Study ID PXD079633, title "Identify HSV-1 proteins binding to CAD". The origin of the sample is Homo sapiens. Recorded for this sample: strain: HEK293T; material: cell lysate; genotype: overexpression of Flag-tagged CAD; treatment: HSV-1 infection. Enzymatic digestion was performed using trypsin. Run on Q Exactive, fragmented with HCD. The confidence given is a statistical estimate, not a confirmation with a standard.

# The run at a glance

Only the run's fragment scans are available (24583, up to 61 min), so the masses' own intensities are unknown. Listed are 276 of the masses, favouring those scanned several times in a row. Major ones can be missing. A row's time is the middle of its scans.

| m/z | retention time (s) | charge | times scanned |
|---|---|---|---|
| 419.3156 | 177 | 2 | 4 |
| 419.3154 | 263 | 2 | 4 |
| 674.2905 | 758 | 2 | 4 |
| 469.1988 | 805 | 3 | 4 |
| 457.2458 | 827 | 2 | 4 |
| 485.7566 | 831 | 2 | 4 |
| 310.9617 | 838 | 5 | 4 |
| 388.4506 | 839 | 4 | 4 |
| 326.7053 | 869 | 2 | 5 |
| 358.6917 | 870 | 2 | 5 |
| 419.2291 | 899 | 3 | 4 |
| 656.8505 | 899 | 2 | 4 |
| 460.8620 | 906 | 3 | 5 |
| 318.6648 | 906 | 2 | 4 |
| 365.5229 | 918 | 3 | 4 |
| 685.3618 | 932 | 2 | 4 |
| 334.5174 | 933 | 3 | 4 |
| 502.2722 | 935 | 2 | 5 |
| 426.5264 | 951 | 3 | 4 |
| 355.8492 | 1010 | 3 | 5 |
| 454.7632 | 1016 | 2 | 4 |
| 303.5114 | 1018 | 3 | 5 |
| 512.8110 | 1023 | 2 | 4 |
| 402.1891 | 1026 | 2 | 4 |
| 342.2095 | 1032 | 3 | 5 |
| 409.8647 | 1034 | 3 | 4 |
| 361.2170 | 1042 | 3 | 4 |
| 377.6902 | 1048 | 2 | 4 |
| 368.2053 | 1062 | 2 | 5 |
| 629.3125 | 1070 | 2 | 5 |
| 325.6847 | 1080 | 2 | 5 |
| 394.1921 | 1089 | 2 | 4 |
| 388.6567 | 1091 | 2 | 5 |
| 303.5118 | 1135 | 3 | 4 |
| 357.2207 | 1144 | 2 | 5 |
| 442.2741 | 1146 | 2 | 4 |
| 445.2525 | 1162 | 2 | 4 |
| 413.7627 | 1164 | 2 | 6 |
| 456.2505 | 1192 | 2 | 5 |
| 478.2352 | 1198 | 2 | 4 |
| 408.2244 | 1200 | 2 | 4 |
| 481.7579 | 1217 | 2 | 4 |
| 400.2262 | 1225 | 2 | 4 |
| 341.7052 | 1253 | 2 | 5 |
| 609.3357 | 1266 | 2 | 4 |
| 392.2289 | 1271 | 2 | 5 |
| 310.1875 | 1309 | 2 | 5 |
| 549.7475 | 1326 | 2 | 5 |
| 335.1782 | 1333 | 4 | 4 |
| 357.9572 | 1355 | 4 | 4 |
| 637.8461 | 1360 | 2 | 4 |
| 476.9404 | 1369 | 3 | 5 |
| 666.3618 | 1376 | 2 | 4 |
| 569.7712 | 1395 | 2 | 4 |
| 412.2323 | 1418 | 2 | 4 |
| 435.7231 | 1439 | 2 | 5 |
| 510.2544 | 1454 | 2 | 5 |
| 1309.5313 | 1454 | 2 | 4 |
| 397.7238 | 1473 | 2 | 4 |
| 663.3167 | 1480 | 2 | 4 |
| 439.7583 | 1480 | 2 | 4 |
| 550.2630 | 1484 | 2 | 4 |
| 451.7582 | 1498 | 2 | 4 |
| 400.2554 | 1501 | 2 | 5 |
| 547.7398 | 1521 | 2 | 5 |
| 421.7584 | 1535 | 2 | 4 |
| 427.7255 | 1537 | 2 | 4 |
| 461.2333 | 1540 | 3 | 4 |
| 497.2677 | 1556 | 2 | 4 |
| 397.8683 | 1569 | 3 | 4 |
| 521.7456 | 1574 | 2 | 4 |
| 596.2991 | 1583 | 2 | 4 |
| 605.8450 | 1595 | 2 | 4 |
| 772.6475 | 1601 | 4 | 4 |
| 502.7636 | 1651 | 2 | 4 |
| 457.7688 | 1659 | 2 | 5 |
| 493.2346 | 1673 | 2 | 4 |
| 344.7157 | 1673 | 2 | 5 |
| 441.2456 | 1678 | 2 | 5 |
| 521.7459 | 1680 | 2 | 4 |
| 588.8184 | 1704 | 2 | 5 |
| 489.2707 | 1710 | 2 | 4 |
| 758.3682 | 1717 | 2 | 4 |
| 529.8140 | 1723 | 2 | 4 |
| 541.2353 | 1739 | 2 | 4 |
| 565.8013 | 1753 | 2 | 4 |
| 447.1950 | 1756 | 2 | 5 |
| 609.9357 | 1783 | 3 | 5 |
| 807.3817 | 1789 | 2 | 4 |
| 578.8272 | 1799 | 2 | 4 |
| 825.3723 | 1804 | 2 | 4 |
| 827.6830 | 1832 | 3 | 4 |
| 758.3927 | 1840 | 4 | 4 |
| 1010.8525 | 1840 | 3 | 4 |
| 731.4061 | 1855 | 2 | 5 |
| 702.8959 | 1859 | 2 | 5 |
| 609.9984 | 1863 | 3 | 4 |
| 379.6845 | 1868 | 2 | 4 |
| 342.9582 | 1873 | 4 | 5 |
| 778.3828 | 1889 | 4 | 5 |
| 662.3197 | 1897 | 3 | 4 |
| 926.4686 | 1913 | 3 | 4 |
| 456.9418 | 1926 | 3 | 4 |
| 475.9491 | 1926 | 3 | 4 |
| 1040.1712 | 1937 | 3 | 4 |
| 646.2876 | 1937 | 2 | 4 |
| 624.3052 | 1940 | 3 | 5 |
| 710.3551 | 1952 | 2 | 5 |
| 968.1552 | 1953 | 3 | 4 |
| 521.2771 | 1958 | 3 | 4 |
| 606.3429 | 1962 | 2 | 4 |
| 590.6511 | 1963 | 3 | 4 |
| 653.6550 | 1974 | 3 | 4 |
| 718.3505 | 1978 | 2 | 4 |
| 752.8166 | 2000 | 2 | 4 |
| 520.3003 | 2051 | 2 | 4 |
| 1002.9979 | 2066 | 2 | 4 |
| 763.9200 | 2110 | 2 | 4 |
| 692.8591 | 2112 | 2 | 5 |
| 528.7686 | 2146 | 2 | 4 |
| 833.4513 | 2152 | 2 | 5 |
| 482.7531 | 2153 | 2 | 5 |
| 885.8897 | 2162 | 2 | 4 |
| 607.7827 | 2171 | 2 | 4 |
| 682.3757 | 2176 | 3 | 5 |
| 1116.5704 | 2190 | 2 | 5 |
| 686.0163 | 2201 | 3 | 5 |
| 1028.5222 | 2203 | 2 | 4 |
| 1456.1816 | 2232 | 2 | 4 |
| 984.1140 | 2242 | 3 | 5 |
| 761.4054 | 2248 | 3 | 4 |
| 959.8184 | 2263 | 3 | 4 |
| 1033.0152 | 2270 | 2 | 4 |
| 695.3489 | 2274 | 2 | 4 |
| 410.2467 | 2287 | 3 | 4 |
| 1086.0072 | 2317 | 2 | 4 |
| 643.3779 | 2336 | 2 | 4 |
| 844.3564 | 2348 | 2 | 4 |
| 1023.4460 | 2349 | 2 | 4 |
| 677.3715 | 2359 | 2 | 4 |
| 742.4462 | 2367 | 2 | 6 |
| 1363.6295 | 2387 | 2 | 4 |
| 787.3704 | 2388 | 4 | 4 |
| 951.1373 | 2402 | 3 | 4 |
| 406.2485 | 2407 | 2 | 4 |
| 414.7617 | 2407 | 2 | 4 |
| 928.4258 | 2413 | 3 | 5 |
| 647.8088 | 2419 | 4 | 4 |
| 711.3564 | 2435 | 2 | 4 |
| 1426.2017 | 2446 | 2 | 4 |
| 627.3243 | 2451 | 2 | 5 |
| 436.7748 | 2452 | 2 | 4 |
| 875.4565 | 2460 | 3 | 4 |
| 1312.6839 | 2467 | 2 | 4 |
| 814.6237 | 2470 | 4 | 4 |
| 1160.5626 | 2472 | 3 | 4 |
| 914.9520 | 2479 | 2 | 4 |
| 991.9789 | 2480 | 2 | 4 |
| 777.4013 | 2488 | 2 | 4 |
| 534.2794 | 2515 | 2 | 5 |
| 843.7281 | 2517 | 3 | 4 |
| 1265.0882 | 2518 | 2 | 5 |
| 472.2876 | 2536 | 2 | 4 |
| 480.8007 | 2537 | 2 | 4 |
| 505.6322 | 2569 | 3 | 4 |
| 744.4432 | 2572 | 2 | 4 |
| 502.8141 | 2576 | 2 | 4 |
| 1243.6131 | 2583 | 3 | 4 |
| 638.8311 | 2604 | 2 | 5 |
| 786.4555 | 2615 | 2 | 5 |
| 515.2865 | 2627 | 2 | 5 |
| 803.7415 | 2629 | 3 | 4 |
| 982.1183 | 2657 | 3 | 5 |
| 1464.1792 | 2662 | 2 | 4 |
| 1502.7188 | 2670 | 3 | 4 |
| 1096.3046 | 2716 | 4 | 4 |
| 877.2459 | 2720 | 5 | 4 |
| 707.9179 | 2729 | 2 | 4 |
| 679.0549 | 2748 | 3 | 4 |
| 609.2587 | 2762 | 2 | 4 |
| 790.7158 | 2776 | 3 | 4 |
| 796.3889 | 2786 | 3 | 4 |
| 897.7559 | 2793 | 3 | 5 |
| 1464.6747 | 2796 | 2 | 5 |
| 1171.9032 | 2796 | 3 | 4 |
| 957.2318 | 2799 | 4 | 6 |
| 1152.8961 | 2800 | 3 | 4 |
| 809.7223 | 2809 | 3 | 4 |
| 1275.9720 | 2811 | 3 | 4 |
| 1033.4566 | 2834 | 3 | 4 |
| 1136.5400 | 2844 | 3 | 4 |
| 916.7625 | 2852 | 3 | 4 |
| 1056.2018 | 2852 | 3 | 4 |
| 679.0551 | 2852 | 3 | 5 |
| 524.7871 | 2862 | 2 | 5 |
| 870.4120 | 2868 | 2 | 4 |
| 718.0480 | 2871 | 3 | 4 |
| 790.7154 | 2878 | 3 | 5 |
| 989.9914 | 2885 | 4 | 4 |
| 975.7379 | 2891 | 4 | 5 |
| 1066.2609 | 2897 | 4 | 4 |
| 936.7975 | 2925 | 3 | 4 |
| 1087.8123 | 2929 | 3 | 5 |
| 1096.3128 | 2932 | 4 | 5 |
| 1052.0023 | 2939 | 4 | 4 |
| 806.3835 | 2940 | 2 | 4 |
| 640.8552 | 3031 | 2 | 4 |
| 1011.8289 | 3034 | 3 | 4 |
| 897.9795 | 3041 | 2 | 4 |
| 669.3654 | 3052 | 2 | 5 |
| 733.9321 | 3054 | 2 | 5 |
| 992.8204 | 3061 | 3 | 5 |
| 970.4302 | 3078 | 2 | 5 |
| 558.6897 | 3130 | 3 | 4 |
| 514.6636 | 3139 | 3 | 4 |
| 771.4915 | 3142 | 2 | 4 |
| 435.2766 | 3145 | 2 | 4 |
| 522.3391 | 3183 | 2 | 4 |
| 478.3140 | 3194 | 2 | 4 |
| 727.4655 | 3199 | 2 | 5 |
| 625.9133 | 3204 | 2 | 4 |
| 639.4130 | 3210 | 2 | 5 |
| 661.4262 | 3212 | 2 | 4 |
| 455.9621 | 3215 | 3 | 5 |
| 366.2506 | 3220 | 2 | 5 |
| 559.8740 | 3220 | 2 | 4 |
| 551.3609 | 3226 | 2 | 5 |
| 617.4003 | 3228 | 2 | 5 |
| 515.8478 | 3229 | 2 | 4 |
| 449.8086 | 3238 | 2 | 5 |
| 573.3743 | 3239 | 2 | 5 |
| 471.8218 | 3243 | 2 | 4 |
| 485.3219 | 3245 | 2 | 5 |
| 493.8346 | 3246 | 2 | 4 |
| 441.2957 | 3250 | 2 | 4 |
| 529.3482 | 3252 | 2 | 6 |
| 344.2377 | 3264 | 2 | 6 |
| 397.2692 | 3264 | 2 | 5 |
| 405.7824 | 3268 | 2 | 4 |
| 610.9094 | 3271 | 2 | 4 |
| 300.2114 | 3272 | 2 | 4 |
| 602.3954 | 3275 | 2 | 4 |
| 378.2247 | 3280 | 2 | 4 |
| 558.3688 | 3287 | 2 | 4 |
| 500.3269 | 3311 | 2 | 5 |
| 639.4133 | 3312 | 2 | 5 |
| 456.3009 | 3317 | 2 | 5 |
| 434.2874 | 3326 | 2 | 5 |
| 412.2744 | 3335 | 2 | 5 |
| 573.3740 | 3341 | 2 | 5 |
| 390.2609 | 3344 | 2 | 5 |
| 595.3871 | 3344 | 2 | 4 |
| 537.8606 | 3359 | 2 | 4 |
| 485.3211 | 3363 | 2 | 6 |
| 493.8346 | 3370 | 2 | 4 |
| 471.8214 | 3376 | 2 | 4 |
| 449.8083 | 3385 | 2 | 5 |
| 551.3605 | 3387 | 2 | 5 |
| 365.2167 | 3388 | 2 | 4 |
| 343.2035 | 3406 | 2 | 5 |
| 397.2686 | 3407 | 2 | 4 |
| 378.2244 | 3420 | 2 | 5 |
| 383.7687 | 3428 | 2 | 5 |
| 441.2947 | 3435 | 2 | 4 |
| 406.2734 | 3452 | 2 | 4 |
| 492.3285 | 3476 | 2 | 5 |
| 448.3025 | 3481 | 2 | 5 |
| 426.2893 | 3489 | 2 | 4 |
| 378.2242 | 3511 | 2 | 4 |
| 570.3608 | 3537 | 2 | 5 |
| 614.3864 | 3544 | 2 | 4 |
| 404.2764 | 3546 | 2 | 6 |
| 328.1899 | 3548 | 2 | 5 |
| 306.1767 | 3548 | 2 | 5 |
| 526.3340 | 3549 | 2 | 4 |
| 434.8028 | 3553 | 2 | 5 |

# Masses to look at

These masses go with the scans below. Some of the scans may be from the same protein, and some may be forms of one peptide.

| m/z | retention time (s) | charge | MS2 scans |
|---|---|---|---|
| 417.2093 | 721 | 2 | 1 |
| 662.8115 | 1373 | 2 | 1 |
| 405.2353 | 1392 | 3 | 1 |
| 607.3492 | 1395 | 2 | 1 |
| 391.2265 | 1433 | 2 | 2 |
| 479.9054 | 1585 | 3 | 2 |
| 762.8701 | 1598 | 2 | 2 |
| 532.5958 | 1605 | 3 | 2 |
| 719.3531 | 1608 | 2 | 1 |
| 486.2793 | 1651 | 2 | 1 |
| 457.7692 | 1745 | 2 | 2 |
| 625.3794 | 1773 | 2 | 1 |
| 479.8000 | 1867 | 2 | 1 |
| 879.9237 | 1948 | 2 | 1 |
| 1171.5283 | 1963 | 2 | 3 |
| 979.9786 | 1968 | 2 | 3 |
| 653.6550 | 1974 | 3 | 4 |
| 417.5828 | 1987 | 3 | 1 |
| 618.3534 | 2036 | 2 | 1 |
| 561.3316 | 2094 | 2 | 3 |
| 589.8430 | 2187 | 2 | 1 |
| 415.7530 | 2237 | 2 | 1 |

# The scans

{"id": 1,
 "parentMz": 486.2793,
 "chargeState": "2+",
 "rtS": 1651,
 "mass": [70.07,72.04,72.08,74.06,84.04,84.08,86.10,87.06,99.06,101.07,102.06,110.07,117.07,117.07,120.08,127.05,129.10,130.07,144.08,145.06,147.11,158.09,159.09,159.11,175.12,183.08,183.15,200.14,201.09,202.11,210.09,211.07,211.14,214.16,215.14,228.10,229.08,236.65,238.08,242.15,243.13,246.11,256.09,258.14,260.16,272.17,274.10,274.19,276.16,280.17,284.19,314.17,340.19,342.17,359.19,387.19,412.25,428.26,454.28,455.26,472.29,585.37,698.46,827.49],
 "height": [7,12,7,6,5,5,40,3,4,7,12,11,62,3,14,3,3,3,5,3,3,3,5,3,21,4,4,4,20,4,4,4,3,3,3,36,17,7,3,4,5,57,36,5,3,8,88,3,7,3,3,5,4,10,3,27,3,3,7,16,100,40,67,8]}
Ion assignments: [(70.07, "Imm-P"), (72.08, "Imm-V"), (74.06, "Imm-T"), (84.04, "Imm-E-H2O"), (86.10, "Imm-L/I"), (102.06, "Imm-E"), (117.07, "a1"), (145.06, "b1"), (158.09, "y1-NH3"), (175.12, "y1"), (183.15, "int(LP-CO)"), (211.14, "int(LP)"), (215.14, "int(EL-CO)"), (236.65, "y4++"), (243.13, "int(EL)"), (246.11, "a2"), (256.09, "b2-H2O"), (274.10, "b2"), (274.19, "y2"), (284.19, "y5-H2O++"), (359.19, "a3"), (387.19, "b3"), (454.28, "y4-H2O"), (455.26, "y4-NH3"), (472.29, "y4"), (585.37, "y5"), (698.46, "y6"), (827.49, "y7")]
Top hit: (cam)-SELLPTVR (strong)
Source protein: Multifunctional protein CAD (CAD, P27708)

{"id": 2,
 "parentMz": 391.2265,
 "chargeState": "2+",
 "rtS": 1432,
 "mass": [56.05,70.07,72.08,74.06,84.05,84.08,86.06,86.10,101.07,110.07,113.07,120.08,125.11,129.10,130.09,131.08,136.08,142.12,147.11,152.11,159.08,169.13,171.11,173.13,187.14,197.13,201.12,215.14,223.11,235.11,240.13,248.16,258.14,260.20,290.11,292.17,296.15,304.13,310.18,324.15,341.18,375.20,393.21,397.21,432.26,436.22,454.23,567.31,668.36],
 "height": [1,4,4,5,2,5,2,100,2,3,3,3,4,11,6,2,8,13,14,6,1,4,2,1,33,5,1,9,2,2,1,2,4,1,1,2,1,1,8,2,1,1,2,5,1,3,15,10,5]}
Ion assignments: [(74.06, "Imm-T"), (84.08, "Imm-K-NH3"), (86.10, "Imm-L/I"), (129.10, "y1-H2O"), (130.09, "y1-NH3"), (136.08, "Imm-Y"), (147.11, "y1"), (171.11, "int(IG)"), (187.14, "a2"), (197.13, "b2-H2O"), (215.14, "b2"), (240.13, "int(IGS-H2O)"), (258.14, "int(IGS)"), (292.17, "y2-H2O"), (310.18, "y2"), (397.21, "y3"), (436.22, "y4-H2O"), (454.23, "y4"), (567.31, "y5"), (668.36, "y6")]
Top hit: LTIGSYK (very strong)
Source protein: Multifunctional protein CAD (CAD, P27708)

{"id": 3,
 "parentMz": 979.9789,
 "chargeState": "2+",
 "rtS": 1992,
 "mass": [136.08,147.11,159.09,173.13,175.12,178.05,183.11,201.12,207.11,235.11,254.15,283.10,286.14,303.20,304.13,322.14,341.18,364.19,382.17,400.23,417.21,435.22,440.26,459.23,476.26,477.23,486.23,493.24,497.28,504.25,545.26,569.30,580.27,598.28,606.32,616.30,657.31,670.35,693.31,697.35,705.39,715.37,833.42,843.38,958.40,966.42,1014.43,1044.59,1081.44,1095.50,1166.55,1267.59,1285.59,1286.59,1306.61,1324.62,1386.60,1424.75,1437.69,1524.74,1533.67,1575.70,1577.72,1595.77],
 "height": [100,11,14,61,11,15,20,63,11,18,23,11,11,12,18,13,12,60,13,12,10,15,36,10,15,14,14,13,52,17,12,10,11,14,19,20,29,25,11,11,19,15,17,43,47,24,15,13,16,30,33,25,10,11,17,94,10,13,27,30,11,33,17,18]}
Ion assignments: [(136.08, "Imm-Y"), (147.11, "y1"), (173.13, "a2"), (183.11, "b2-H2O"), (201.12, "b2"), (207.11, "int(YA-CO)"), (235.11, "int(YA)"), (303.20, "y3"), (304.13, "int(YAS-H2O)"), (322.14, "int(YAS)"), (364.19, "b3"), (417.21, "b4-H2O"), (435.22, "b4"), (440.26, "y4"), (504.25, "b5-H2O"), (569.30, "y5"), (670.35, "y6"), (833.42, "y7"), (1095.50, "y9"), (1166.55, "y10"), (1267.59, "y11"), (1306.61, "y12-H2O"), (1324.62, "y12"), (1437.69, "y13"), (1524.74, "y14"), (1595.77, "y15")]
Top hit: SLYASLGTADFYTEHGVK (very strong)
Source protein: Multifunctional protein CAD (CAD, P27708)

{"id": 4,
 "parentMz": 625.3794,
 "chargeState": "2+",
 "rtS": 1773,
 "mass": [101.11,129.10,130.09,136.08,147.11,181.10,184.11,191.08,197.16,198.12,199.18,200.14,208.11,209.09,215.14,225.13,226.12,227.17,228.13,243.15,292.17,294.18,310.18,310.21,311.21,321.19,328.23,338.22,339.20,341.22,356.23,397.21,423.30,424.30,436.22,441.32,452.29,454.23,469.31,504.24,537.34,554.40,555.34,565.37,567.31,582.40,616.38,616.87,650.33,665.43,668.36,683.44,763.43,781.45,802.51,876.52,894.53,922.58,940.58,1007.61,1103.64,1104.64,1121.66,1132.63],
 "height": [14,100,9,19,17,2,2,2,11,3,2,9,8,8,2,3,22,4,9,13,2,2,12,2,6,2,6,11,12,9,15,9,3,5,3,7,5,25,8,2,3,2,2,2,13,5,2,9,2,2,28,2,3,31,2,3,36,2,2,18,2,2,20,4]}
Compared with scan 2, the neutral mass is about 468.31 Da heavier. The peaks in common include scan 2's y1, y2, y3, y4, y5 and y6. Shifted by that mass: that scan's b2 to 683.44 (b6 here).
Ion assignments: [(101.11, "a1"), (129.10, "y1-H2O"), (130.09, "y1-NH3"), (136.08, "Imm-Y"), (147.11, "y1"), (199.18, "int(IL-CO)"), (200.14, "int(NI-CO)"), (215.14, "int(LT)"), (225.13, "b2-H2O"), (226.12, "b2-NH3"), (227.17, "int(IL)"), (228.13, "int(NI)"), (243.15, "b2"), (292.17, "y2-H2O"), (310.18, "y2"), (328.23, "a3"), (338.22, "b3-H2O"), (339.20, "b3-NH3"), (341.22, "int(NIL)"), (356.23, "b3"), (397.21, "y3"), (436.22, "y4-H2O"), (441.32, "a4"), (452.29, "b4-NH3"), (454.23, "y4"), (469.31, "b4"), (554.40, "a5"), (565.37, "b5-NH3"), (567.31, "y5"), (582.40, "b5"), (616.38, "parent-H2O++"), (616.87, "parent-NH3++"), (665.43, "b6-H2O"), (668.36, "y6"), (683.44, "b6"), (763.43, "y7-H2O"), (781.45, "y7"), (876.52, "y8-H2O"), (894.53, "y8"), (922.58, "b9-H2O"), (940.58, "b9"), (1007.61, "y9"), (1103.64, "b10"), (1104.64, "b10 13C"), (1121.66, "y10")]
Top hit: KNILLTIGSYK (very strong)
Source protein: Multifunctional protein CAD (CAD, P27708)

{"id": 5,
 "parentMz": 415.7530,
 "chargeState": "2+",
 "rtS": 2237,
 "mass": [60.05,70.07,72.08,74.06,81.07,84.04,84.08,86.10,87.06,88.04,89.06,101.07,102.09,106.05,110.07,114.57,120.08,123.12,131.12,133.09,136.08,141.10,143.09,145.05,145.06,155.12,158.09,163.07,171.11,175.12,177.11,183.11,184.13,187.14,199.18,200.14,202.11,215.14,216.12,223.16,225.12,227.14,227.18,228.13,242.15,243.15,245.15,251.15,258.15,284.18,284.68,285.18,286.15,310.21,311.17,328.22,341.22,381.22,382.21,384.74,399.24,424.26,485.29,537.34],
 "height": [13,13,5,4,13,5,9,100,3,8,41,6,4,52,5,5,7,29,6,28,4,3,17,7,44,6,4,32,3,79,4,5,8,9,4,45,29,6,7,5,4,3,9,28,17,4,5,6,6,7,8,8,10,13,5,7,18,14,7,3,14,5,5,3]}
Ion assignments: [(60.05, "Imm-S"), (74.06, "Imm-T"), (86.10, "Imm-L/I"), (87.06, "a1"), (88.04, "y1-H2O"), (106.05, "y1"), (145.06, "y2-H2O"), (163.07, "y2"), (200.14, "a2"), (228.13, "b2"), (258.15, "y3-H2O"), (310.21, "int(LLT-H2O)"), (328.22, "int(LLT)"), (341.22, "b3"), (537.34, "b5-H2O")]
Top hit: NILLTIGS (strong)
Source protein: Multifunctional protein CAD (CAD, P27708)

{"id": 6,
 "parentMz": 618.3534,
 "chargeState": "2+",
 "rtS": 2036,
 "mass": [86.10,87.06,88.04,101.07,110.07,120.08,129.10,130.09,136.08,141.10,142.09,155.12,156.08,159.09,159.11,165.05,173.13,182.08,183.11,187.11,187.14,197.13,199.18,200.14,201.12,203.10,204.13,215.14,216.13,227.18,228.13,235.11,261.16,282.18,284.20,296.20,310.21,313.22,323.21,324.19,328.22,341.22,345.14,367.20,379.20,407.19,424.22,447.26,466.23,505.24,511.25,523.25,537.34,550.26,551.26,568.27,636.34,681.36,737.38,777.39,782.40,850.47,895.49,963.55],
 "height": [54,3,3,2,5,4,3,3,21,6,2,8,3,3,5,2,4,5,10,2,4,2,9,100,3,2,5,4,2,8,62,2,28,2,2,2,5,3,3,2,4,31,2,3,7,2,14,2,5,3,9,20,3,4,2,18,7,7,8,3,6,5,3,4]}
Against scan 5, this peptide measures about 405.20 Da heavier. Shared peaks include scan 5's b2 and b3. Moved by the same mass: that scan's y1 to 511.25 (y4 here), y2 to 568.27 (y5 here).
Ion assignments: [(86.10, "Imm-L/I"), (87.06, "a1"), (136.08, "Imm-Y"), (187.14, "int(LT-CO)"), (197.13, "int(LT-H2O)"), (199.18, "int(IL-CO)"), (200.14, "a2"), (215.14, "int(LT)"), (227.18, "int(IL)"), (228.13, "b2"), (261.16, "y2"), (310.21, "int(LLT-H2O)"), (313.22, "a3"), (323.21, "b3-H2O"), (324.19, "b3-NH3"), (328.22, "int(LLT)"), (341.22, "b3"), (379.20, "int(SYK)"), (424.22, "y3"), (511.25, "y4"), (537.34, "b5-H2O"), (550.26, "y5-H2O"), (568.27, "y5"), (681.36, "y6"), (782.40, "y7"), (895.49, "y8")]
Top hit: NILLTIGSYKN (very strong)
Source protein: Multifunctional protein CAD (CAD, P27708)

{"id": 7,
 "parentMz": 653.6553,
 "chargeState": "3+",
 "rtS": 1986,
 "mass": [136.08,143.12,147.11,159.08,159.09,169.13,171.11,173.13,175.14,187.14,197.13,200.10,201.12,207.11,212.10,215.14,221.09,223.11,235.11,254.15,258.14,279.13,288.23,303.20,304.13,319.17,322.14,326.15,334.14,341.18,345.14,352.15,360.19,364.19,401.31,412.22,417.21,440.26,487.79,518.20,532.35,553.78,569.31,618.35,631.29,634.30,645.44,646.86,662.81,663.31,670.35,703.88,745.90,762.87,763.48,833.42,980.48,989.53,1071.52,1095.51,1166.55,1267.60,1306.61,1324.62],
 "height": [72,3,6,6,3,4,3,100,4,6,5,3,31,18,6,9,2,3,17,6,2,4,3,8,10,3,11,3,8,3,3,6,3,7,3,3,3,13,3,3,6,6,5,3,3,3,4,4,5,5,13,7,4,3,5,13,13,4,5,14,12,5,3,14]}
The same neutral mass as scan 3, at another charge and at about the same time. Shared peaks include scan 3's y4, y5, y6, y7, y9, y10, y11 and y12.
Ion assignments: [(136.08, "Imm-Y"), (143.12, "int(LG-CO)"), (147.11, "y1"), (159.08, "int(AS)"), (171.11, "int(LG)"), (173.13, "a2"), (201.12, "b2"), (207.11, "int(YA-CO)"), (235.11, "int(YA)"), (258.14, "int(SLG)"), (303.20, "y3"), (304.13, "int(YAS-H2O)"), (322.14, "int(YAS)"), (334.14, "int(ADF)"), (345.14, "int(GTAD)"), (364.19, "b3"), (417.21, "y7++"), (440.26, "y4"), (569.31, "y5"), (634.30, "y11++"), (662.81, "y12++"), (663.31, "y12++ 13C"), (670.35, "y6"), (762.87, "y14++"), (833.42, "y7"), (980.48, "y8"), (1095.51, "y9"), (1166.55, "y10"), (1267.60, "y11"), (1306.61, "y12-H2O"), (1324.62, "y12")]
Top hit: SLYASLGTADFYTEHGVK (very strong)
Source protein: Multifunctional protein CAD (CAD, P27708)

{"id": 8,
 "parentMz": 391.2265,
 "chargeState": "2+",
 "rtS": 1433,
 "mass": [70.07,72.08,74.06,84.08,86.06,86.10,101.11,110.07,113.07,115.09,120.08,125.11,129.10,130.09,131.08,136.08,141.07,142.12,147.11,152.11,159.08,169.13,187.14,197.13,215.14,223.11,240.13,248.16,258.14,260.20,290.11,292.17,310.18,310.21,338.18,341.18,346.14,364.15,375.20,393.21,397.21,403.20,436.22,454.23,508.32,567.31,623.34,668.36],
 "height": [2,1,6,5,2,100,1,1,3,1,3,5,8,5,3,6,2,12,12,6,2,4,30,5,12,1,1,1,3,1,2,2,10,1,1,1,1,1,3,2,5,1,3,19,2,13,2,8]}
The same precursor as scan 2 and at about the same time. Recurring here: that scan's b2, y1, y2, y3, y4, y5 and y6.
Ion assignments: [(74.06, "Imm-T"), (84.08, "Imm-K-NH3"), (86.10, "Imm-L/I"), (101.11, "Imm-K"), (129.10, "y1-H2O"), (130.09, "y1-NH3"), (136.08, "Imm-Y"), (147.11, "y1"), (187.14, "a2"), (197.13, "b2-H2O"), (215.14, "b2"), (240.13, "int(IGS-H2O)"), (258.14, "int(IGS)"), (292.17, "y2-H2O"), (310.18, "y2"), (310.21, "b3-H2O"), (397.21, "y3"), (436.22, "y4-H2O"), (454.23, "y4"), (567.31, "y5"), (668.36, "y6")]
Top hit: LTIGSYK (very strong)
Source protein: Multifunctional protein CAD (CAD, P27708)

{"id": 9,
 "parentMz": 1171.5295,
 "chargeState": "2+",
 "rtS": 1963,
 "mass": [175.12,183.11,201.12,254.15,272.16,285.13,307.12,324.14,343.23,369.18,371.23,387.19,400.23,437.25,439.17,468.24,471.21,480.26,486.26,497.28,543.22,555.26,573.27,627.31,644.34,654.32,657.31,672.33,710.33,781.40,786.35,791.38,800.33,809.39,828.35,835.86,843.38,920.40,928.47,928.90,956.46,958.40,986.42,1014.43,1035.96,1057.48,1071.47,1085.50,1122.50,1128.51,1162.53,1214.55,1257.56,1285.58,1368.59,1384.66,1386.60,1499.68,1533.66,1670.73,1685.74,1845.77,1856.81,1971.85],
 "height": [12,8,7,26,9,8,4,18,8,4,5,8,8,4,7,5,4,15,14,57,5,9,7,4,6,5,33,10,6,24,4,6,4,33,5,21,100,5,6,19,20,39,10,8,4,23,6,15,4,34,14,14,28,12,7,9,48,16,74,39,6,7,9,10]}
Ion assignments: [(175.12, "y1"), (183.11, "b2-H2O"), (201.12, "b2"), (254.15, "b3-H2O"), (272.16, "b3"), (285.13, "int(HF)"), (324.14, "int(WH)"), (343.23, "a4"), (371.23, "b4"), (387.19, "int(TAVD)"), (400.23, "y3"), (439.17, "int(DWH)"), (468.24, "b5-H2O"), (471.21, "int(WHF)"), (480.26, "y4-NH3"), (486.26, "b5"), (497.28, "y4"), (543.22, "int(HFEE)"), (644.34, "a6"), (654.32, "b6-H2O"), (657.31, "y5"), (672.33, "b6"), (781.40, "a7"), (786.35, "y6"), (791.38, "b7-H2O"), (809.39, "b7"), (835.86, "y14++"), (843.38, "y7"), (920.40, "y15-NH3++"), (928.47, "a8"), (928.90, "y15++"), (956.46, "b8"), (958.40, "y8"), (986.42, "y16++"), (1035.96, "y17++"), (1057.48, "y9"), (1071.47, "y18++"), (1085.50, "b9"), (1128.51, "y10"), (1162.53, "parent-H2O++"), (1214.55, "b10"), (1257.56, "y11"), (1285.58, "b11"), (1368.59, "y12-H2O"), (1384.66, "b12"), (1386.60, "y12"), (1499.68, "b13"), (1533.66, "y13"), (1670.73, "y14"), (1685.74, "b15"), (1845.77, "b16"), (1856.81, "y15"), (1971.85, "y16")]
Top hit: VTAVDWHFEEAVDGEC(cam)PPQR (very strong)
Source protein: Multifunctional protein CAD (CAD, P27708)

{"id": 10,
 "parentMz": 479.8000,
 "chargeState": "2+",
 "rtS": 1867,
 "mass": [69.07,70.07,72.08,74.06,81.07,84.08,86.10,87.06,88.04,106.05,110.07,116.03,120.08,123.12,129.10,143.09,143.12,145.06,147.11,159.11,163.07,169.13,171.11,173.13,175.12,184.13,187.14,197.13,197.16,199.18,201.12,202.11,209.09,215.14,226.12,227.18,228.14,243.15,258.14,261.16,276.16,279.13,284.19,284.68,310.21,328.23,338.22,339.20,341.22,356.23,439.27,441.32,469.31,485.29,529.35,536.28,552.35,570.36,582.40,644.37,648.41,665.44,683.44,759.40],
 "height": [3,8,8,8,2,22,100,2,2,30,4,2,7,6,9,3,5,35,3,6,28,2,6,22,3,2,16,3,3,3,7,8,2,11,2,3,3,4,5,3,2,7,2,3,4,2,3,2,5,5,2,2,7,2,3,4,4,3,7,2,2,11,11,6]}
Relative to scan 5, this peptide measures about 128.09 Da heavier. Recurring here: scan 5's y1 and y2. Moved by the same mass: that scan's b2 to 356.23 (b3 here), b3 to 469.31 (b4 here).
Ion assignments: [(74.06, "Imm-T"), (84.08, "Imm-K-NH3"), (86.10, "Imm-L/I"), (87.06, "Imm-N"), (88.04, "y1-H2O"), (106.05, "y1"), (143.12, "int(IG-CO)"), (145.06, "y2-H2O"), (163.07, "y2"), (171.11, "int(IG)"), (187.14, "int(LT-CO)"), (197.13, "int(LT-H2O)"), (199.18, "int(IL-CO)"), (215.14, "int(LT)"), (226.12, "b2-NH3"), (227.18, "int(IL)"), (228.14, "int(NI)"), (243.15, "b2"), (258.14, "y3-H2O"), (276.16, "y3"), (338.22, "b3-H2O"), (339.20, "b3-NH3"), (341.22, "int(NIL)"), (356.23, "b3"), (441.32, "a4"), (469.31, "b4"), (582.40, "b5"), (665.44, "b6-H2O"), (683.44, "b6")]
Top hit: KNILLTIGS (very strong)
Source protein: Multifunctional protein CAD (CAD, P27708)

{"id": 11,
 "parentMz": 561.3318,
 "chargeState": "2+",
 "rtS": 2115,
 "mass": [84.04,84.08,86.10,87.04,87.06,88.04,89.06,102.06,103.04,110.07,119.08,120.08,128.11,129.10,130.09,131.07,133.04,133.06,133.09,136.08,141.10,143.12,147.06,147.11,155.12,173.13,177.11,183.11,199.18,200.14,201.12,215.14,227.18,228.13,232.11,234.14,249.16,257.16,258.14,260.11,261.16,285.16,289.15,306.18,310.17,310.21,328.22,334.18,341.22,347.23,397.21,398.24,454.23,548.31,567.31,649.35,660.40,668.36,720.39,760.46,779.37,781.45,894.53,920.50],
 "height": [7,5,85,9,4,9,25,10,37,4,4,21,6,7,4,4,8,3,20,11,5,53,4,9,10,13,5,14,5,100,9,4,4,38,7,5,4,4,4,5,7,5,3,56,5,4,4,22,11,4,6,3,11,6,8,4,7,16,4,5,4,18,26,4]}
Compared with scan 6, the neutral mass is about 114.04 Da lighter. Recurring here: scan 6's b2 and b3. Moved by the same mass: scan 6's y2 to 147.11 (y1 here), y3 to 310.17 (y2 here), y4 to 397.21 (y3 here), y5 to 454.23 (y4 here), y6 to 567.31 (y5 here).
Ion assignments: [(84.08, "Imm-K-NH3"), (86.10, "Imm-L/I"), (87.06, "a1"), (129.10, "y1-H2O"), (130.09, "y1-NH3"), (136.08, "Imm-Y"), (147.11, "y1"), (199.18, "int(IL-CO)"), (200.14, "a2"), (215.14, "int(LT)"), (227.18, "int(IL)"), (228.13, "b2"), (258.14, "int(IGS)"), (310.17, "y2"), (310.21, "int(LLT-H2O)"), (328.22, "int(LLT)"), (341.22, "b3"), (397.21, "y3"), (454.23, "y4"), (567.31, "y5"), (668.36, "y6"), (781.45, "y7"), (894.53, "y8")]
Top hit: NILLTIGSYK (very strong)
Source protein: Multifunctional protein CAD (CAD, P27708)

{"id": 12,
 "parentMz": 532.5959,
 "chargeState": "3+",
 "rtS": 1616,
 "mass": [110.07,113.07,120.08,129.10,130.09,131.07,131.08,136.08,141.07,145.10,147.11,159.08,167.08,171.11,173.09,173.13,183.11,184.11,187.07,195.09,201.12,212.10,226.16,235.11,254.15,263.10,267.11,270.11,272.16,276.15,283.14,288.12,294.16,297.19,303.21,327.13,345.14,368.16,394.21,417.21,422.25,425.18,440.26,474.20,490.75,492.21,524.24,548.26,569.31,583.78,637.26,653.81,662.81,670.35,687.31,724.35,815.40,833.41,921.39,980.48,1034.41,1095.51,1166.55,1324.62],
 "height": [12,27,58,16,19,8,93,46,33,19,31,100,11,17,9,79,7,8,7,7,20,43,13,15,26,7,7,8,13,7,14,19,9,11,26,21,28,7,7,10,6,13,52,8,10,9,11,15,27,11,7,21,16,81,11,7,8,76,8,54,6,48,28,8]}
Compared with scan 3, the neutral mass is about 363.18 Da lighter. Shared peaks include scan 3's y3, y4, y5, y6, y7, y9, y10 and y12.
Ion assignments: [(110.07, "Imm-H"), (120.08, "Imm-F"), (129.10, "y1-H2O"), (130.09, "y1-NH3"), (131.08, "a2"), (136.08, "Imm-Y"), (141.07, "b2-H2O"), (145.10, "int(TA-CO)"), (147.11, "y1"), (159.08, "b2"), (171.11, "int(LG)"), (173.09, "int(TA)"), (173.13, "int(SL-CO)"), (183.11, "int(SL-H2O)"), (187.07, "int(AD)"), (195.09, "int(HG)"), (201.12, "int(SL)"), (235.11, "int(DF-CO)"), (254.15, "b3-H2O"), (263.10, "int(DF)"), (267.11, "int(EH)"), (270.11, "int(TAD-H2O)"), (272.16, "b3"), (288.12, "int(TAD)"), (294.16, "int(HGV)"), (303.21, "y3"), (345.14, "int(GTAD)"), (368.16, "int(TEH)"), (417.21, "y7++"), (422.25, "y4-H2O"), (425.18, "int(TEHG)"), (440.26, "y4"), (490.75, "y8++"), (548.26, "y9++"), (569.31, "y5"), (583.78, "y10++"), (653.81, "y12-H2O++"), (662.81, "y12++"), (670.35, "y6"), (815.40, "y7-H2O"), (833.41, "y7"), (980.48, "y8"), (1095.51, "y9"), (1166.55, "y10"), (1324.62, "y12")]
Top hit: ASLGTADFYTEHGVK (very strong)
Source protein: Multifunctional protein CAD (CAD, P27708)

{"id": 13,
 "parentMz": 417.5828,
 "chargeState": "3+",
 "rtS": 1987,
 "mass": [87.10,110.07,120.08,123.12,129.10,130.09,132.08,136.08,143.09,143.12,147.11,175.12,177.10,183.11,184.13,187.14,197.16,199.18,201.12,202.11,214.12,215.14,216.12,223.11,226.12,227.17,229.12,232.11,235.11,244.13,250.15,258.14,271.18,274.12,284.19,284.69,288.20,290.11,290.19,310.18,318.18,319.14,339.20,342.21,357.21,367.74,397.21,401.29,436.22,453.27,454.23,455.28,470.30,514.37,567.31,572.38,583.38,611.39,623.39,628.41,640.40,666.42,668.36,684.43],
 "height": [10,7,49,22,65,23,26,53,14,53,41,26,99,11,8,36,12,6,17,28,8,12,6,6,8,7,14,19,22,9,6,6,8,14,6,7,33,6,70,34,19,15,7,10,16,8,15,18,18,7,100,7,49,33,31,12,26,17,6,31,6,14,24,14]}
Compared with scan 4, the neutral mass is about 0.98 Da heavier. The peaks in common include that scan's y1, y2, y3, y4, y5 and y6. Shifted by that mass: scan 4's b2 to 244.13, b3 to 357.21, b4 to 470.30, b5 to 583.38, b6 to 684.43.
Ion assignments: [(129.10, "y1-H2O"), (130.09, "y1-NH3"), (136.08, "Imm-Y"), (147.11, "y1"), (226.12, "b2-H2O"), (244.13, "b2"), (258.14, "int(IGS)"), (310.18, "y2"), (339.20, "b3-H2O"), (357.21, "b3"), (397.21, "y3"), (436.22, "y4-H2O"), (453.27, "b4-NH3"), (454.23, "y4"), (470.30, "b4"), (567.31, "y5"), (583.38, "b5"), (666.42, "b6-H2O"), (668.36, "y6"), (684.43, "b6")]
Top hit: KN(deam)ILLTIGSYK (very strong)
Source protein: Multifunctional protein CAD (CAD, P27708)

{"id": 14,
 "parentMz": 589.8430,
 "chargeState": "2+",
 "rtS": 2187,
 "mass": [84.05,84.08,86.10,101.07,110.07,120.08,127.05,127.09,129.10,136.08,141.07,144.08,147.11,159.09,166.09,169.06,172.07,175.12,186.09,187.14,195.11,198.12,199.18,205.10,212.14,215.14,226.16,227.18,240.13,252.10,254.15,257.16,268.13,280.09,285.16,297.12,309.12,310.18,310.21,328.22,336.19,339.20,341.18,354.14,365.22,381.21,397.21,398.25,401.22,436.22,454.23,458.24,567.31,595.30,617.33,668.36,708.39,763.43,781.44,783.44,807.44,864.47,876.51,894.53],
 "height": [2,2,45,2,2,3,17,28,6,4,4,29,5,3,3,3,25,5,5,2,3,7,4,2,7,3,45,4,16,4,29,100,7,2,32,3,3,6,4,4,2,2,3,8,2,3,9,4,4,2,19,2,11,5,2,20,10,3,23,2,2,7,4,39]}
Compared with scan 11, this peptide measures about 57.02 Da heavier. Recurring here: scan 11's y1, y2, y3, y4, y5, y6, y7 and y8. Moved by the same mass: that scan's b2 to 285.16.
Ion assignments: [(84.08, "Imm-K-NH3"), (86.10, "Imm-L/I"), (129.10, "y1-H2O"), (136.08, "Imm-Y"), (144.08, "a1"), (147.11, "y1"), (172.07, "b1"), (187.14, "int(LT-CO)"), (199.18, "int(IL-CO)"), (215.14, "int(LT)"), (227.18, "int(IL)"), (257.16, "a2"), (268.13, "b2-NH3"), (285.16, "b2"), (310.18, "y2"), (310.21, "int(LLT-H2O)"), (328.22, "int(LLT)"), (381.21, "b3-NH3"), (397.21, "y3"), (436.22, "y4-H2O"), (454.23, "y4"), (567.31, "y5"), (668.36, "y6"), (763.43, "y7-H2O"), (781.44, "y7"), (876.51, "y8-H2O"), (894.53, "y8")]
Top hit: (cam)-NILLTIGSYK (strong)
Source protein: Multifunctional protein CAD (CAD, P27708)

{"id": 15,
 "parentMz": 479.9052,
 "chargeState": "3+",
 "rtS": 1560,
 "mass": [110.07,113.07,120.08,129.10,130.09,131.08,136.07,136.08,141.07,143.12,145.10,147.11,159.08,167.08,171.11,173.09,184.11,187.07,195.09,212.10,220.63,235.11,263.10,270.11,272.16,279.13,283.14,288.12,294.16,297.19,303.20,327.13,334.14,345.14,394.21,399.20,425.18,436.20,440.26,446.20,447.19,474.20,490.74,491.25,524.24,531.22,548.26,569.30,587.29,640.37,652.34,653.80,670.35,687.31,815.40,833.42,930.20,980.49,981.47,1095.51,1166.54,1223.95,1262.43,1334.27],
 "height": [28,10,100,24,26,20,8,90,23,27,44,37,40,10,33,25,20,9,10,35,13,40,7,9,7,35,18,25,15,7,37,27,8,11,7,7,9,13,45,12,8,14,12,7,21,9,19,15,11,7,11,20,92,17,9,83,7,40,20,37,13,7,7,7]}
Compared with scan 12, this peptide measures about 158.07 Da lighter. The peaks in common include scan 12's y5, y6, y7, y8, y8++, y9, y9++ and y10.
Ion assignments: [(110.07, "Imm-H"), (120.08, "Imm-F"), (129.10, "y1-H2O"), (130.09, "y1-NH3"), (131.08, "int(GT-CO)"), (136.08, "Imm-Y"), (141.07, "int(GT-H2O)"), (143.12, "a2"), (145.10, "int(TA-CO)"), (147.11, "y1"), (159.08, "int(GT)"), (171.11, "b2"), (173.09, "int(TA)"), (187.07, "int(AD)"), (195.09, "int(HG)"), (220.63, "y4++"), (235.11, "int(DF-CO)"), (263.10, "int(DF)"), (270.11, "int(TAD-H2O)"), (272.16, "b3"), (288.12, "int(TAD)"), (294.16, "int(HGV)"), (303.20, "y3"), (334.14, "int(ADF)"), (345.14, "int(GTAD)"), (425.18, "int(TEHG)"), (440.26, "y4"), (490.74, "y8++"), (531.22, "int(YTEH)"), (548.26, "y9++"), (569.30, "y5"), (587.29, "b6-H2O"), (652.34, "y6-H2O"), (653.80, "y12-H2O++"), (670.35, "y6"), (815.40, "y7-H2O"), (833.42, "y7"), (980.49, "y8"), (1095.51, "y9"), (1166.54, "y10")]
Top hit: LGTADFYTEHGVK (very strong)
Source protein: Multifunctional protein CAD (CAD, P27708)

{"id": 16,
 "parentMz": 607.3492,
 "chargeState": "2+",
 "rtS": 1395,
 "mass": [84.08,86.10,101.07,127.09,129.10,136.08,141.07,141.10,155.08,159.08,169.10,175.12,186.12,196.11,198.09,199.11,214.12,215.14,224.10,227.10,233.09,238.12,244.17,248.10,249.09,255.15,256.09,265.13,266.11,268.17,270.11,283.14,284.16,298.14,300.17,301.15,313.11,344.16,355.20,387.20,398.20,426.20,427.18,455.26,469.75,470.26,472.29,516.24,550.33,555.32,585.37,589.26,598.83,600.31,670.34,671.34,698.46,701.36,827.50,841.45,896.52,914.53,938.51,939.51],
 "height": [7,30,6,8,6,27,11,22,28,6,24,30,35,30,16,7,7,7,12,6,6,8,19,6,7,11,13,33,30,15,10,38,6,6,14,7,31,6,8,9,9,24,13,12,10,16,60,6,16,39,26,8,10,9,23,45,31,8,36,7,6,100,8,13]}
Relative to scan 1, the neutral mass is about 242.14 Da heavier. The peaks in common include that scan's y1, y4, y5, y6 and y7. Shifted by that mass: scan 1's b1 to 387.20 (b3 here), b2 to 516.24 (b4 here).
Ion assignments: [(86.10, "Imm-L/I"), (175.12, "y1"), (283.14, "b2-NH3"), (300.17, "b2"), (387.20, "b3"), (455.26, "y4-NH3"), (472.29, "y4"), (516.24, "b4"), (550.33, "y9++"), (585.37, "y5"), (598.83, "parent-NH3++"), (698.46, "y6"), (827.50, "y7"), (896.52, "y8-H2O"), (914.53, "y8")]
Top hit: NK(cam)SELLPTVR (moderate)
Source protein: Multifunctional protein CAD (CAD, P27708), if the peptide is right

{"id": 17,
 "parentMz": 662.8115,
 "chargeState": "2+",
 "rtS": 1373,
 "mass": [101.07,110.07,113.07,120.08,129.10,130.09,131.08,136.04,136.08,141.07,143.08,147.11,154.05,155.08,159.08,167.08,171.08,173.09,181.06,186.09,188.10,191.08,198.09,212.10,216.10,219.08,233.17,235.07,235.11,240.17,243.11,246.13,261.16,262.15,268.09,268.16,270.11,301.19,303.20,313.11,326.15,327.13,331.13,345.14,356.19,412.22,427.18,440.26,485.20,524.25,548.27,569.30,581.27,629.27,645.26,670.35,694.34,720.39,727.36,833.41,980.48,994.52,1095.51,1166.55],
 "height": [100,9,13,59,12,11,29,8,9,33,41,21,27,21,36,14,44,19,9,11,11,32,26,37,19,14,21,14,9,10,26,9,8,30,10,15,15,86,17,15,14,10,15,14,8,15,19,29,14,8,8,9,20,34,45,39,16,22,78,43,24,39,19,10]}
Against scan 15, this peptide measures about 113.09 Da lighter. Recurring here: that scan's y3, y4, y5, y6, y7, y8, y9 and y10. Moved by the same mass: that scan's b3 to 159.08 (b2 here).
Ion assignments: [(110.07, "Imm-H"), (120.08, "Imm-F"), (129.10, "y1-H2O"), (130.09, "y1-NH3"), (131.08, "a2"), (136.08, "Imm-Y"), (141.07, "b2-H2O"), (147.11, "y1"), (159.08, "b2"), (212.10, "b3-H2O"), (303.20, "y3"), (327.13, "b4-H2O"), (345.14, "b4"), (440.26, "y4"), (569.30, "y5"), (670.35, "y6"), (833.41, "y7"), (980.48, "y8"), (1095.51, "y9"), (1166.55, "y10")]
Top hit: GTADFYTEHGVK (very strong)
Source protein: Multifunctional protein CAD (CAD, P27708)

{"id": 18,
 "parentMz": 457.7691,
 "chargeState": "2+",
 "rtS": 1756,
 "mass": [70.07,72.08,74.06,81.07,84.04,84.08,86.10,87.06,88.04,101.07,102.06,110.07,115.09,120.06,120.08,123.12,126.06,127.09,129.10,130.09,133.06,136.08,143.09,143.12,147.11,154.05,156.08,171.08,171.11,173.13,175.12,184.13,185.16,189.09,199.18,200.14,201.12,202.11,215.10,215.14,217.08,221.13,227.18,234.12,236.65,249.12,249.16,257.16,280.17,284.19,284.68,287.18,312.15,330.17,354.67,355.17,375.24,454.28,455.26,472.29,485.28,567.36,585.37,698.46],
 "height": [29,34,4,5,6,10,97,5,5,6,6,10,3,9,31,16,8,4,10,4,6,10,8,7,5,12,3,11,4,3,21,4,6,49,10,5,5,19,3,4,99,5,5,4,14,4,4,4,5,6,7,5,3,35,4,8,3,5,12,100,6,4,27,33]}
Against scan 1, the neutral mass is about 57.02 Da lighter. The peaks in common include scan 1's y1, y4, y4++, y5 and y6. Moved by the same mass: that scan's b2 to 217.08, b3 to 330.17.
Ion assignments: [(70.07, "Imm-P"), (72.08, "Imm-V"), (74.06, "Imm-T"), (84.04, "Imm-E-H2O"), (86.10, "Imm-L/I"), (102.06, "Imm-E"), (173.13, "int(TV-CO)"), (175.12, "y1"), (189.09, "a2"), (199.18, "int(LL-CO)"), (201.12, "int(TV)"), (217.08, "b2"), (227.18, "int(LL)"), (236.65, "y4++"), (257.16, "y2-NH3"), (284.19, "y5-H2O++"), (312.15, "b3-H2O"), (330.17, "b3"), (375.24, "y3"), (454.28, "y4-H2O"), (455.26, "y4-NH3"), (472.29, "y4"), (567.36, "y5-H2O"), (585.37, "y5"), (698.46, "y6")]
Top hit: SELLPTVR (very strong)
Source protein: Multifunctional protein CAD (CAD, P27708)

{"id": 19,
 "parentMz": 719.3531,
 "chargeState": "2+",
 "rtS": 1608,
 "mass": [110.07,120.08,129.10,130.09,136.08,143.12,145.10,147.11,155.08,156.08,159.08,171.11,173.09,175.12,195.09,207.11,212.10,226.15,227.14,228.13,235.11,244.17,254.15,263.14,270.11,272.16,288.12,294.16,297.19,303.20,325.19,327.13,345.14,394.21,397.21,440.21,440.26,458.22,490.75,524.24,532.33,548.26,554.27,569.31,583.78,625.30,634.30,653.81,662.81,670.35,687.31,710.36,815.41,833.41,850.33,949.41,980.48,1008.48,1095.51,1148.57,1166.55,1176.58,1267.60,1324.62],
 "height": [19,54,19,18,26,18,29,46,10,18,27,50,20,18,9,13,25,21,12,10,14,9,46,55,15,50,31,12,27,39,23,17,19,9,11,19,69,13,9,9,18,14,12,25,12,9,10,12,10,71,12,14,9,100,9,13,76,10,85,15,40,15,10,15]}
The same neutral mass as scan 15, in a different charge state. Shared peaks include that scan's y5, y6, y7, y8, y8++, y9, y9++ and y10.
Ion assignments: [(110.07, "Imm-H"), (120.08, "Imm-F"), (129.10, "y1-H2O"), (130.09, "y1-NH3"), (136.08, "Imm-Y"), (143.12, "a2"), (145.10, "int(TA-CO)"), (147.11, "y1"), (155.08, "int(TA-H2O)"), (159.08, "int(GT)"), (171.11, "b2"), (173.09, "int(TA)"), (195.09, "int(HG)"), (244.17, "a3"), (254.15, "b3-H2O"), (270.11, "int(TAD-H2O)"), (272.16, "b3"), (288.12, "int(TAD)"), (294.16, "int(HGV)"), (303.20, "y3"), (325.19, "b4-H2O"), (345.14, "int(GTAD)"), (440.21, "b5-H2O"), (440.26, "y4"), (458.22, "b5"), (490.75, "y8++"), (548.26, "y9++"), (569.31, "y5"), (583.78, "y10++"), (625.30, "y11-H2O++"), (634.30, "y11++"), (653.81, "y12-H2O++"), (662.81, "y12++"), (670.35, "y6"), (815.41, "y7-H2O"), (833.41, "y7"), (980.48, "y8"), (1095.51, "y9"), (1166.55, "y10"), (1267.60, "y11"), (1324.62, "y12")]
Top hit: LGTADFYTEHGVK (very strong)
Source protein: Multifunctional protein CAD (CAD, P27708)

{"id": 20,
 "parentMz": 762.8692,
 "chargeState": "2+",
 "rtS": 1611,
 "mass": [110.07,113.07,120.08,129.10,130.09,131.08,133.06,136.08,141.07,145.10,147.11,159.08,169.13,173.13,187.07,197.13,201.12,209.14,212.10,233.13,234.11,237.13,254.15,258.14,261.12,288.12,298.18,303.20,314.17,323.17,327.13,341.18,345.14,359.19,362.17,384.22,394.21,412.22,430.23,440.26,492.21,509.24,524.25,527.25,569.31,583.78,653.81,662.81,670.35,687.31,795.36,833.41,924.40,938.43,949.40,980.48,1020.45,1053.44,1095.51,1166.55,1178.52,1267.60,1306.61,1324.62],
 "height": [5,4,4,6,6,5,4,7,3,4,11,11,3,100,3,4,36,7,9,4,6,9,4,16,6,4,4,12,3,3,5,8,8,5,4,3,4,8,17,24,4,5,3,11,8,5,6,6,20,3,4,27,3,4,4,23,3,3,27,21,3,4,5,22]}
Relative to scan 12, this peptide measures about 71.04 Da lighter. Recurring here: scan 12's y6, y7, y8, y9, y10, y10++, y12 and y12++. Shifted by that mass: that scan's b3 to 201.12 (b2 here).
Ion assignments: [(110.07, "Imm-H"), (120.08, "Imm-F"), (129.10, "y1-H2O"), (130.09, "y1-NH3"), (131.08, "int(GT-CO)"), (136.08, "Imm-Y"), (141.07, "int(GT-H2O)"), (147.11, "y1"), (159.08, "int(GT)"), (173.13, "a2"), (187.07, "int(AD)"), (201.12, "b2"), (258.14, "b3"), (303.20, "y3"), (341.18, "b4-H2O"), (345.14, "int(GTAD)"), (359.19, "b4"), (412.22, "b5-H2O"), (430.23, "b5"), (440.26, "y4"), (527.25, "b6-H2O"), (569.31, "y5"), (583.78, "y10++"), (653.81, "y12-H2O++"), (662.81, "y12++"), (670.35, "y6"), (833.41, "y7"), (938.43, "b9-H2O"), (980.48, "y8"), (1095.51, "y9"), (1166.55, "y10"), (1267.60, "y11"), (1306.61, "y12-H2O"), (1324.62, "y12")]
Top hit: SLGTADFYTEHGVK (very strong)
Source protein: Multifunctional protein CAD (CAD, P27708)

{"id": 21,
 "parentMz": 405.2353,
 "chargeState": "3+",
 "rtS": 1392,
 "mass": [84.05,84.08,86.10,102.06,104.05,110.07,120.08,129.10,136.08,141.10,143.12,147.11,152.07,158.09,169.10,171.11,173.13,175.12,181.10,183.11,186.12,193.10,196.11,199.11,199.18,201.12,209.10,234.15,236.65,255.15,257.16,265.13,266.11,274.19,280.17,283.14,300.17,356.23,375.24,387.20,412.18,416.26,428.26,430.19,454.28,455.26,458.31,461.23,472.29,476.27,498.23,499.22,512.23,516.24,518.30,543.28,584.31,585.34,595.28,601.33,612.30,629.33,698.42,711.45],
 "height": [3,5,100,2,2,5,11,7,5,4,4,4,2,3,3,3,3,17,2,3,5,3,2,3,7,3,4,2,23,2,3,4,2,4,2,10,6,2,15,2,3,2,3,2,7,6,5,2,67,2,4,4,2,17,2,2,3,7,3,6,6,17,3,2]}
Ion assignments: [(84.05, "Imm-E-H2O"), (84.08, "Imm-K-NH3"), (86.10, "Imm-L/I"), (102.06, "Imm-E"), (158.09, "y1-NH3"), (171.11, "int(PT-CO)"), (173.13, "int(TV-CO)"), (175.12, "y1"), (181.10, "int(PT-H2O)"), (183.11, "int(TV-H2O)"), (199.11, "int(PT)"), (201.12, "int(TV)"), (236.65, "y4++"), (257.16, "y2-NH3"), (274.19, "y2"), (283.14, "b2-NH3"), (300.17, "b2"), (375.24, "y3"), (387.20, "b3"), (454.28, "y4-H2O"), (455.26, "y4-NH3"), (472.29, "y4"), (498.23, "b4-H2O"), (499.22, "b4-NH3"), (516.24, "b4"), (601.33, "a5"), (612.30, "b5-NH3"), (629.33, "b5")]
Top hit: (cam)-NKSELLPTVR (weak) or NK(cam)SELLPTVR (very weak)
The peaks do not settle the modification site.
Source protein: Multifunctional protein CAD (CAD, P27708), if the peptide is right

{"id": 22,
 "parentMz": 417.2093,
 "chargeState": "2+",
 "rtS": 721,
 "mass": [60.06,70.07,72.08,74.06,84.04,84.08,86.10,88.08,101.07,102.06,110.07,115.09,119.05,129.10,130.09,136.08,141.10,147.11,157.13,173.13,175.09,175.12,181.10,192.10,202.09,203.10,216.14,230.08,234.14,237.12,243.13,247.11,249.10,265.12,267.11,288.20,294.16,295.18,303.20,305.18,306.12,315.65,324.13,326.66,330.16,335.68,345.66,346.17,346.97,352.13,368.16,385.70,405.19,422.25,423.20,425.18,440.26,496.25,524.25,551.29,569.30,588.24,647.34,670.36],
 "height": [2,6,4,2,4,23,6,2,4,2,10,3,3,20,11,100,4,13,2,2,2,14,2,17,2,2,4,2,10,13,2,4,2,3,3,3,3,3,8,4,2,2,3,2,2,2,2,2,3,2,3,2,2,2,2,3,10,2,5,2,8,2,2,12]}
Relative to scan 17, this peptide measures about 491.20 Da lighter. Shared peaks include scan 17's y1, y3, y4, y5 and y6.
Ion assignments: [(72.08, "Imm-V"), (74.06, "Imm-T"), (84.04, "Imm-E-H2O"), (84.08, "Imm-K-NH3"), (102.06, "Imm-E"), (110.07, "Imm-H"), (129.10, "y1-H2O"), (130.09, "y1-NH3"), (136.08, "Imm-Y"), (147.11, "y1"), (237.12, "a2"), (247.11, "b2-H2O"), (249.10, "int(EH-H2O)"), (265.12, "b2"), (267.11, "int(EH)"), (294.16, "int(HGV)"), (303.20, "y3"), (306.12, "int(EHG-H2O)"), (324.13, "int(EHG)"), (335.68, "y6++"), (368.16, "int(TEH)"), (422.25, "y4-H2O"), (423.20, "int(EHGV)"), (425.18, "int(TEHG)"), (440.26, "y4"), (551.29, "y5-H2O"), (569.30, "y5"), (588.24, "b5"), (670.36, "y6")]
Top hit: YTEHGVK (very strong)
Source protein: Multifunctional protein CAD (CAD, P27708)

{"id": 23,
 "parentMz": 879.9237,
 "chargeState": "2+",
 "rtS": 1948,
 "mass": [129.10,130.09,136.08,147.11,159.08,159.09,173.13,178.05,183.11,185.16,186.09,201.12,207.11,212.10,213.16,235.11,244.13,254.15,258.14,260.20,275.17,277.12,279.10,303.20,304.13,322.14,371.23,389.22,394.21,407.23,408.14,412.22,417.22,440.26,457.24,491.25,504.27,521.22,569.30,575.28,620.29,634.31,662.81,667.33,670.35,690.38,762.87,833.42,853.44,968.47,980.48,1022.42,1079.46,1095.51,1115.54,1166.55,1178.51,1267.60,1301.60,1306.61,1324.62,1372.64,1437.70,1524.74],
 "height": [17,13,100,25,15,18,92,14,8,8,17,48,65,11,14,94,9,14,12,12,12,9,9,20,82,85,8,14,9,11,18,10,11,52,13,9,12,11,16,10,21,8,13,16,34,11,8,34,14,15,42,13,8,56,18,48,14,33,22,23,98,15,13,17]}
Relative to scan 12, the neutral mass is about 163.07 Da heavier. The peaks in common include that scan's y5, y6, y7, y8, y9, y10, y12 and y12++. Moved by the same mass: scan 12's b2 to 322.14 (b3 here).
Ion assignments: [(129.10, "y1-H2O"), (130.09, "y1-NH3"), (136.08, "Imm-Y"), (147.11, "y1"), (159.08, "int(AS)"), (173.13, "int(SL-CO)"), (183.11, "int(SL-H2O)"), (201.12, "int(SL)"), (207.11, "a2"), (235.11, "b2"), (258.14, "int(SLG)"), (303.20, "y3"), (304.13, "b3-H2O"), (322.14, "b3"), (417.22, "b4-H2O"), (440.26, "y4"), (569.30, "y5"), (575.28, "b6-H2O"), (634.31, "y11++"), (662.81, "y12++"), (670.35, "y6"), (762.87, "y14++"), (833.42, "y7"), (980.48, "y8"), (1095.51, "y9"), (1166.55, "y10"), (1267.60, "y11"), (1306.61, "y12-H2O"), (1324.62, "y12"), (1437.70, "y13"), (1524.74, "y14")]
Top hit: YASLGTADFYTEHGVK (very strong)
Source protein: Multifunctional protein CAD (CAD, P27708)

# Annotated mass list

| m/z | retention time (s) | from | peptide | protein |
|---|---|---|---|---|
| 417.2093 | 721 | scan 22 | YTEHGVK | CAD |
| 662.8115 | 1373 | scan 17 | GTADFYTEHGVK | CAD |
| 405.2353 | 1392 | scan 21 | (cam)-NKSELLPTVR (only a guess) | CAD, if the peptide is right |
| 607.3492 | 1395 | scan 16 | NK(cam)SELLPTVR (uncertain) | CAD, if the peptide is right |
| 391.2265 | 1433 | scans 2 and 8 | LTIGSYK | CAD |
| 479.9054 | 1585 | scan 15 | LGTADFYTEHGVK | CAD |
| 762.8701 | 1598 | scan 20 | SLGTADFYTEHGVK | CAD |
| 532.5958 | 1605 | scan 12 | ASLGTADFYTEHGVK | CAD |
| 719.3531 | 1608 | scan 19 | LGTADFYTEHGVK | CAD |
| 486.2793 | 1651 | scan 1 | (cam)-SELLPTVR | CAD |
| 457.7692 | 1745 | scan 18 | SELLPTVR | CAD |
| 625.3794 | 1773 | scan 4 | KNILLTIGSYK | CAD |
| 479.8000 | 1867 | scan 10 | KNILLTIGS | CAD |
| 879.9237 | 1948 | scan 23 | YASLGTADFYTEHGVK | CAD |
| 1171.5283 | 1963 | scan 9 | VTAVDWHFEEAVDGEC(cam)PPQR | CAD |
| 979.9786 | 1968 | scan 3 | SLYASLGTADFYTEHGVK | CAD |
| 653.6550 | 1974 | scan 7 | SLYASLGTADFYTEHGVK | CAD |
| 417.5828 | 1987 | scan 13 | KN(deam)ILLTIGSYK | CAD |
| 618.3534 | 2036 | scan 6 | NILLTIGSYKN | CAD |
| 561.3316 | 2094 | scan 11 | NILLTIGSYK | CAD |
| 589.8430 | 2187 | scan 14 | (cam)-NILLTIGSYK | CAD |
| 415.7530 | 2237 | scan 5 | NILLTIGS | CAD |

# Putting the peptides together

- Scans 1, 2, 3, 4, 5, 6, 7, 8, 9, 10, 11, 12, 13, 14, 15, 17, 18, 19, 20, 22 and 23: 15 peptides of Multifunctional protein CAD (CAD, P27708). These scans cover residues 1313-1324, 1326-1333 and 1341-1378 of its 2225 residues. Scans 16 and 21 may belong here too.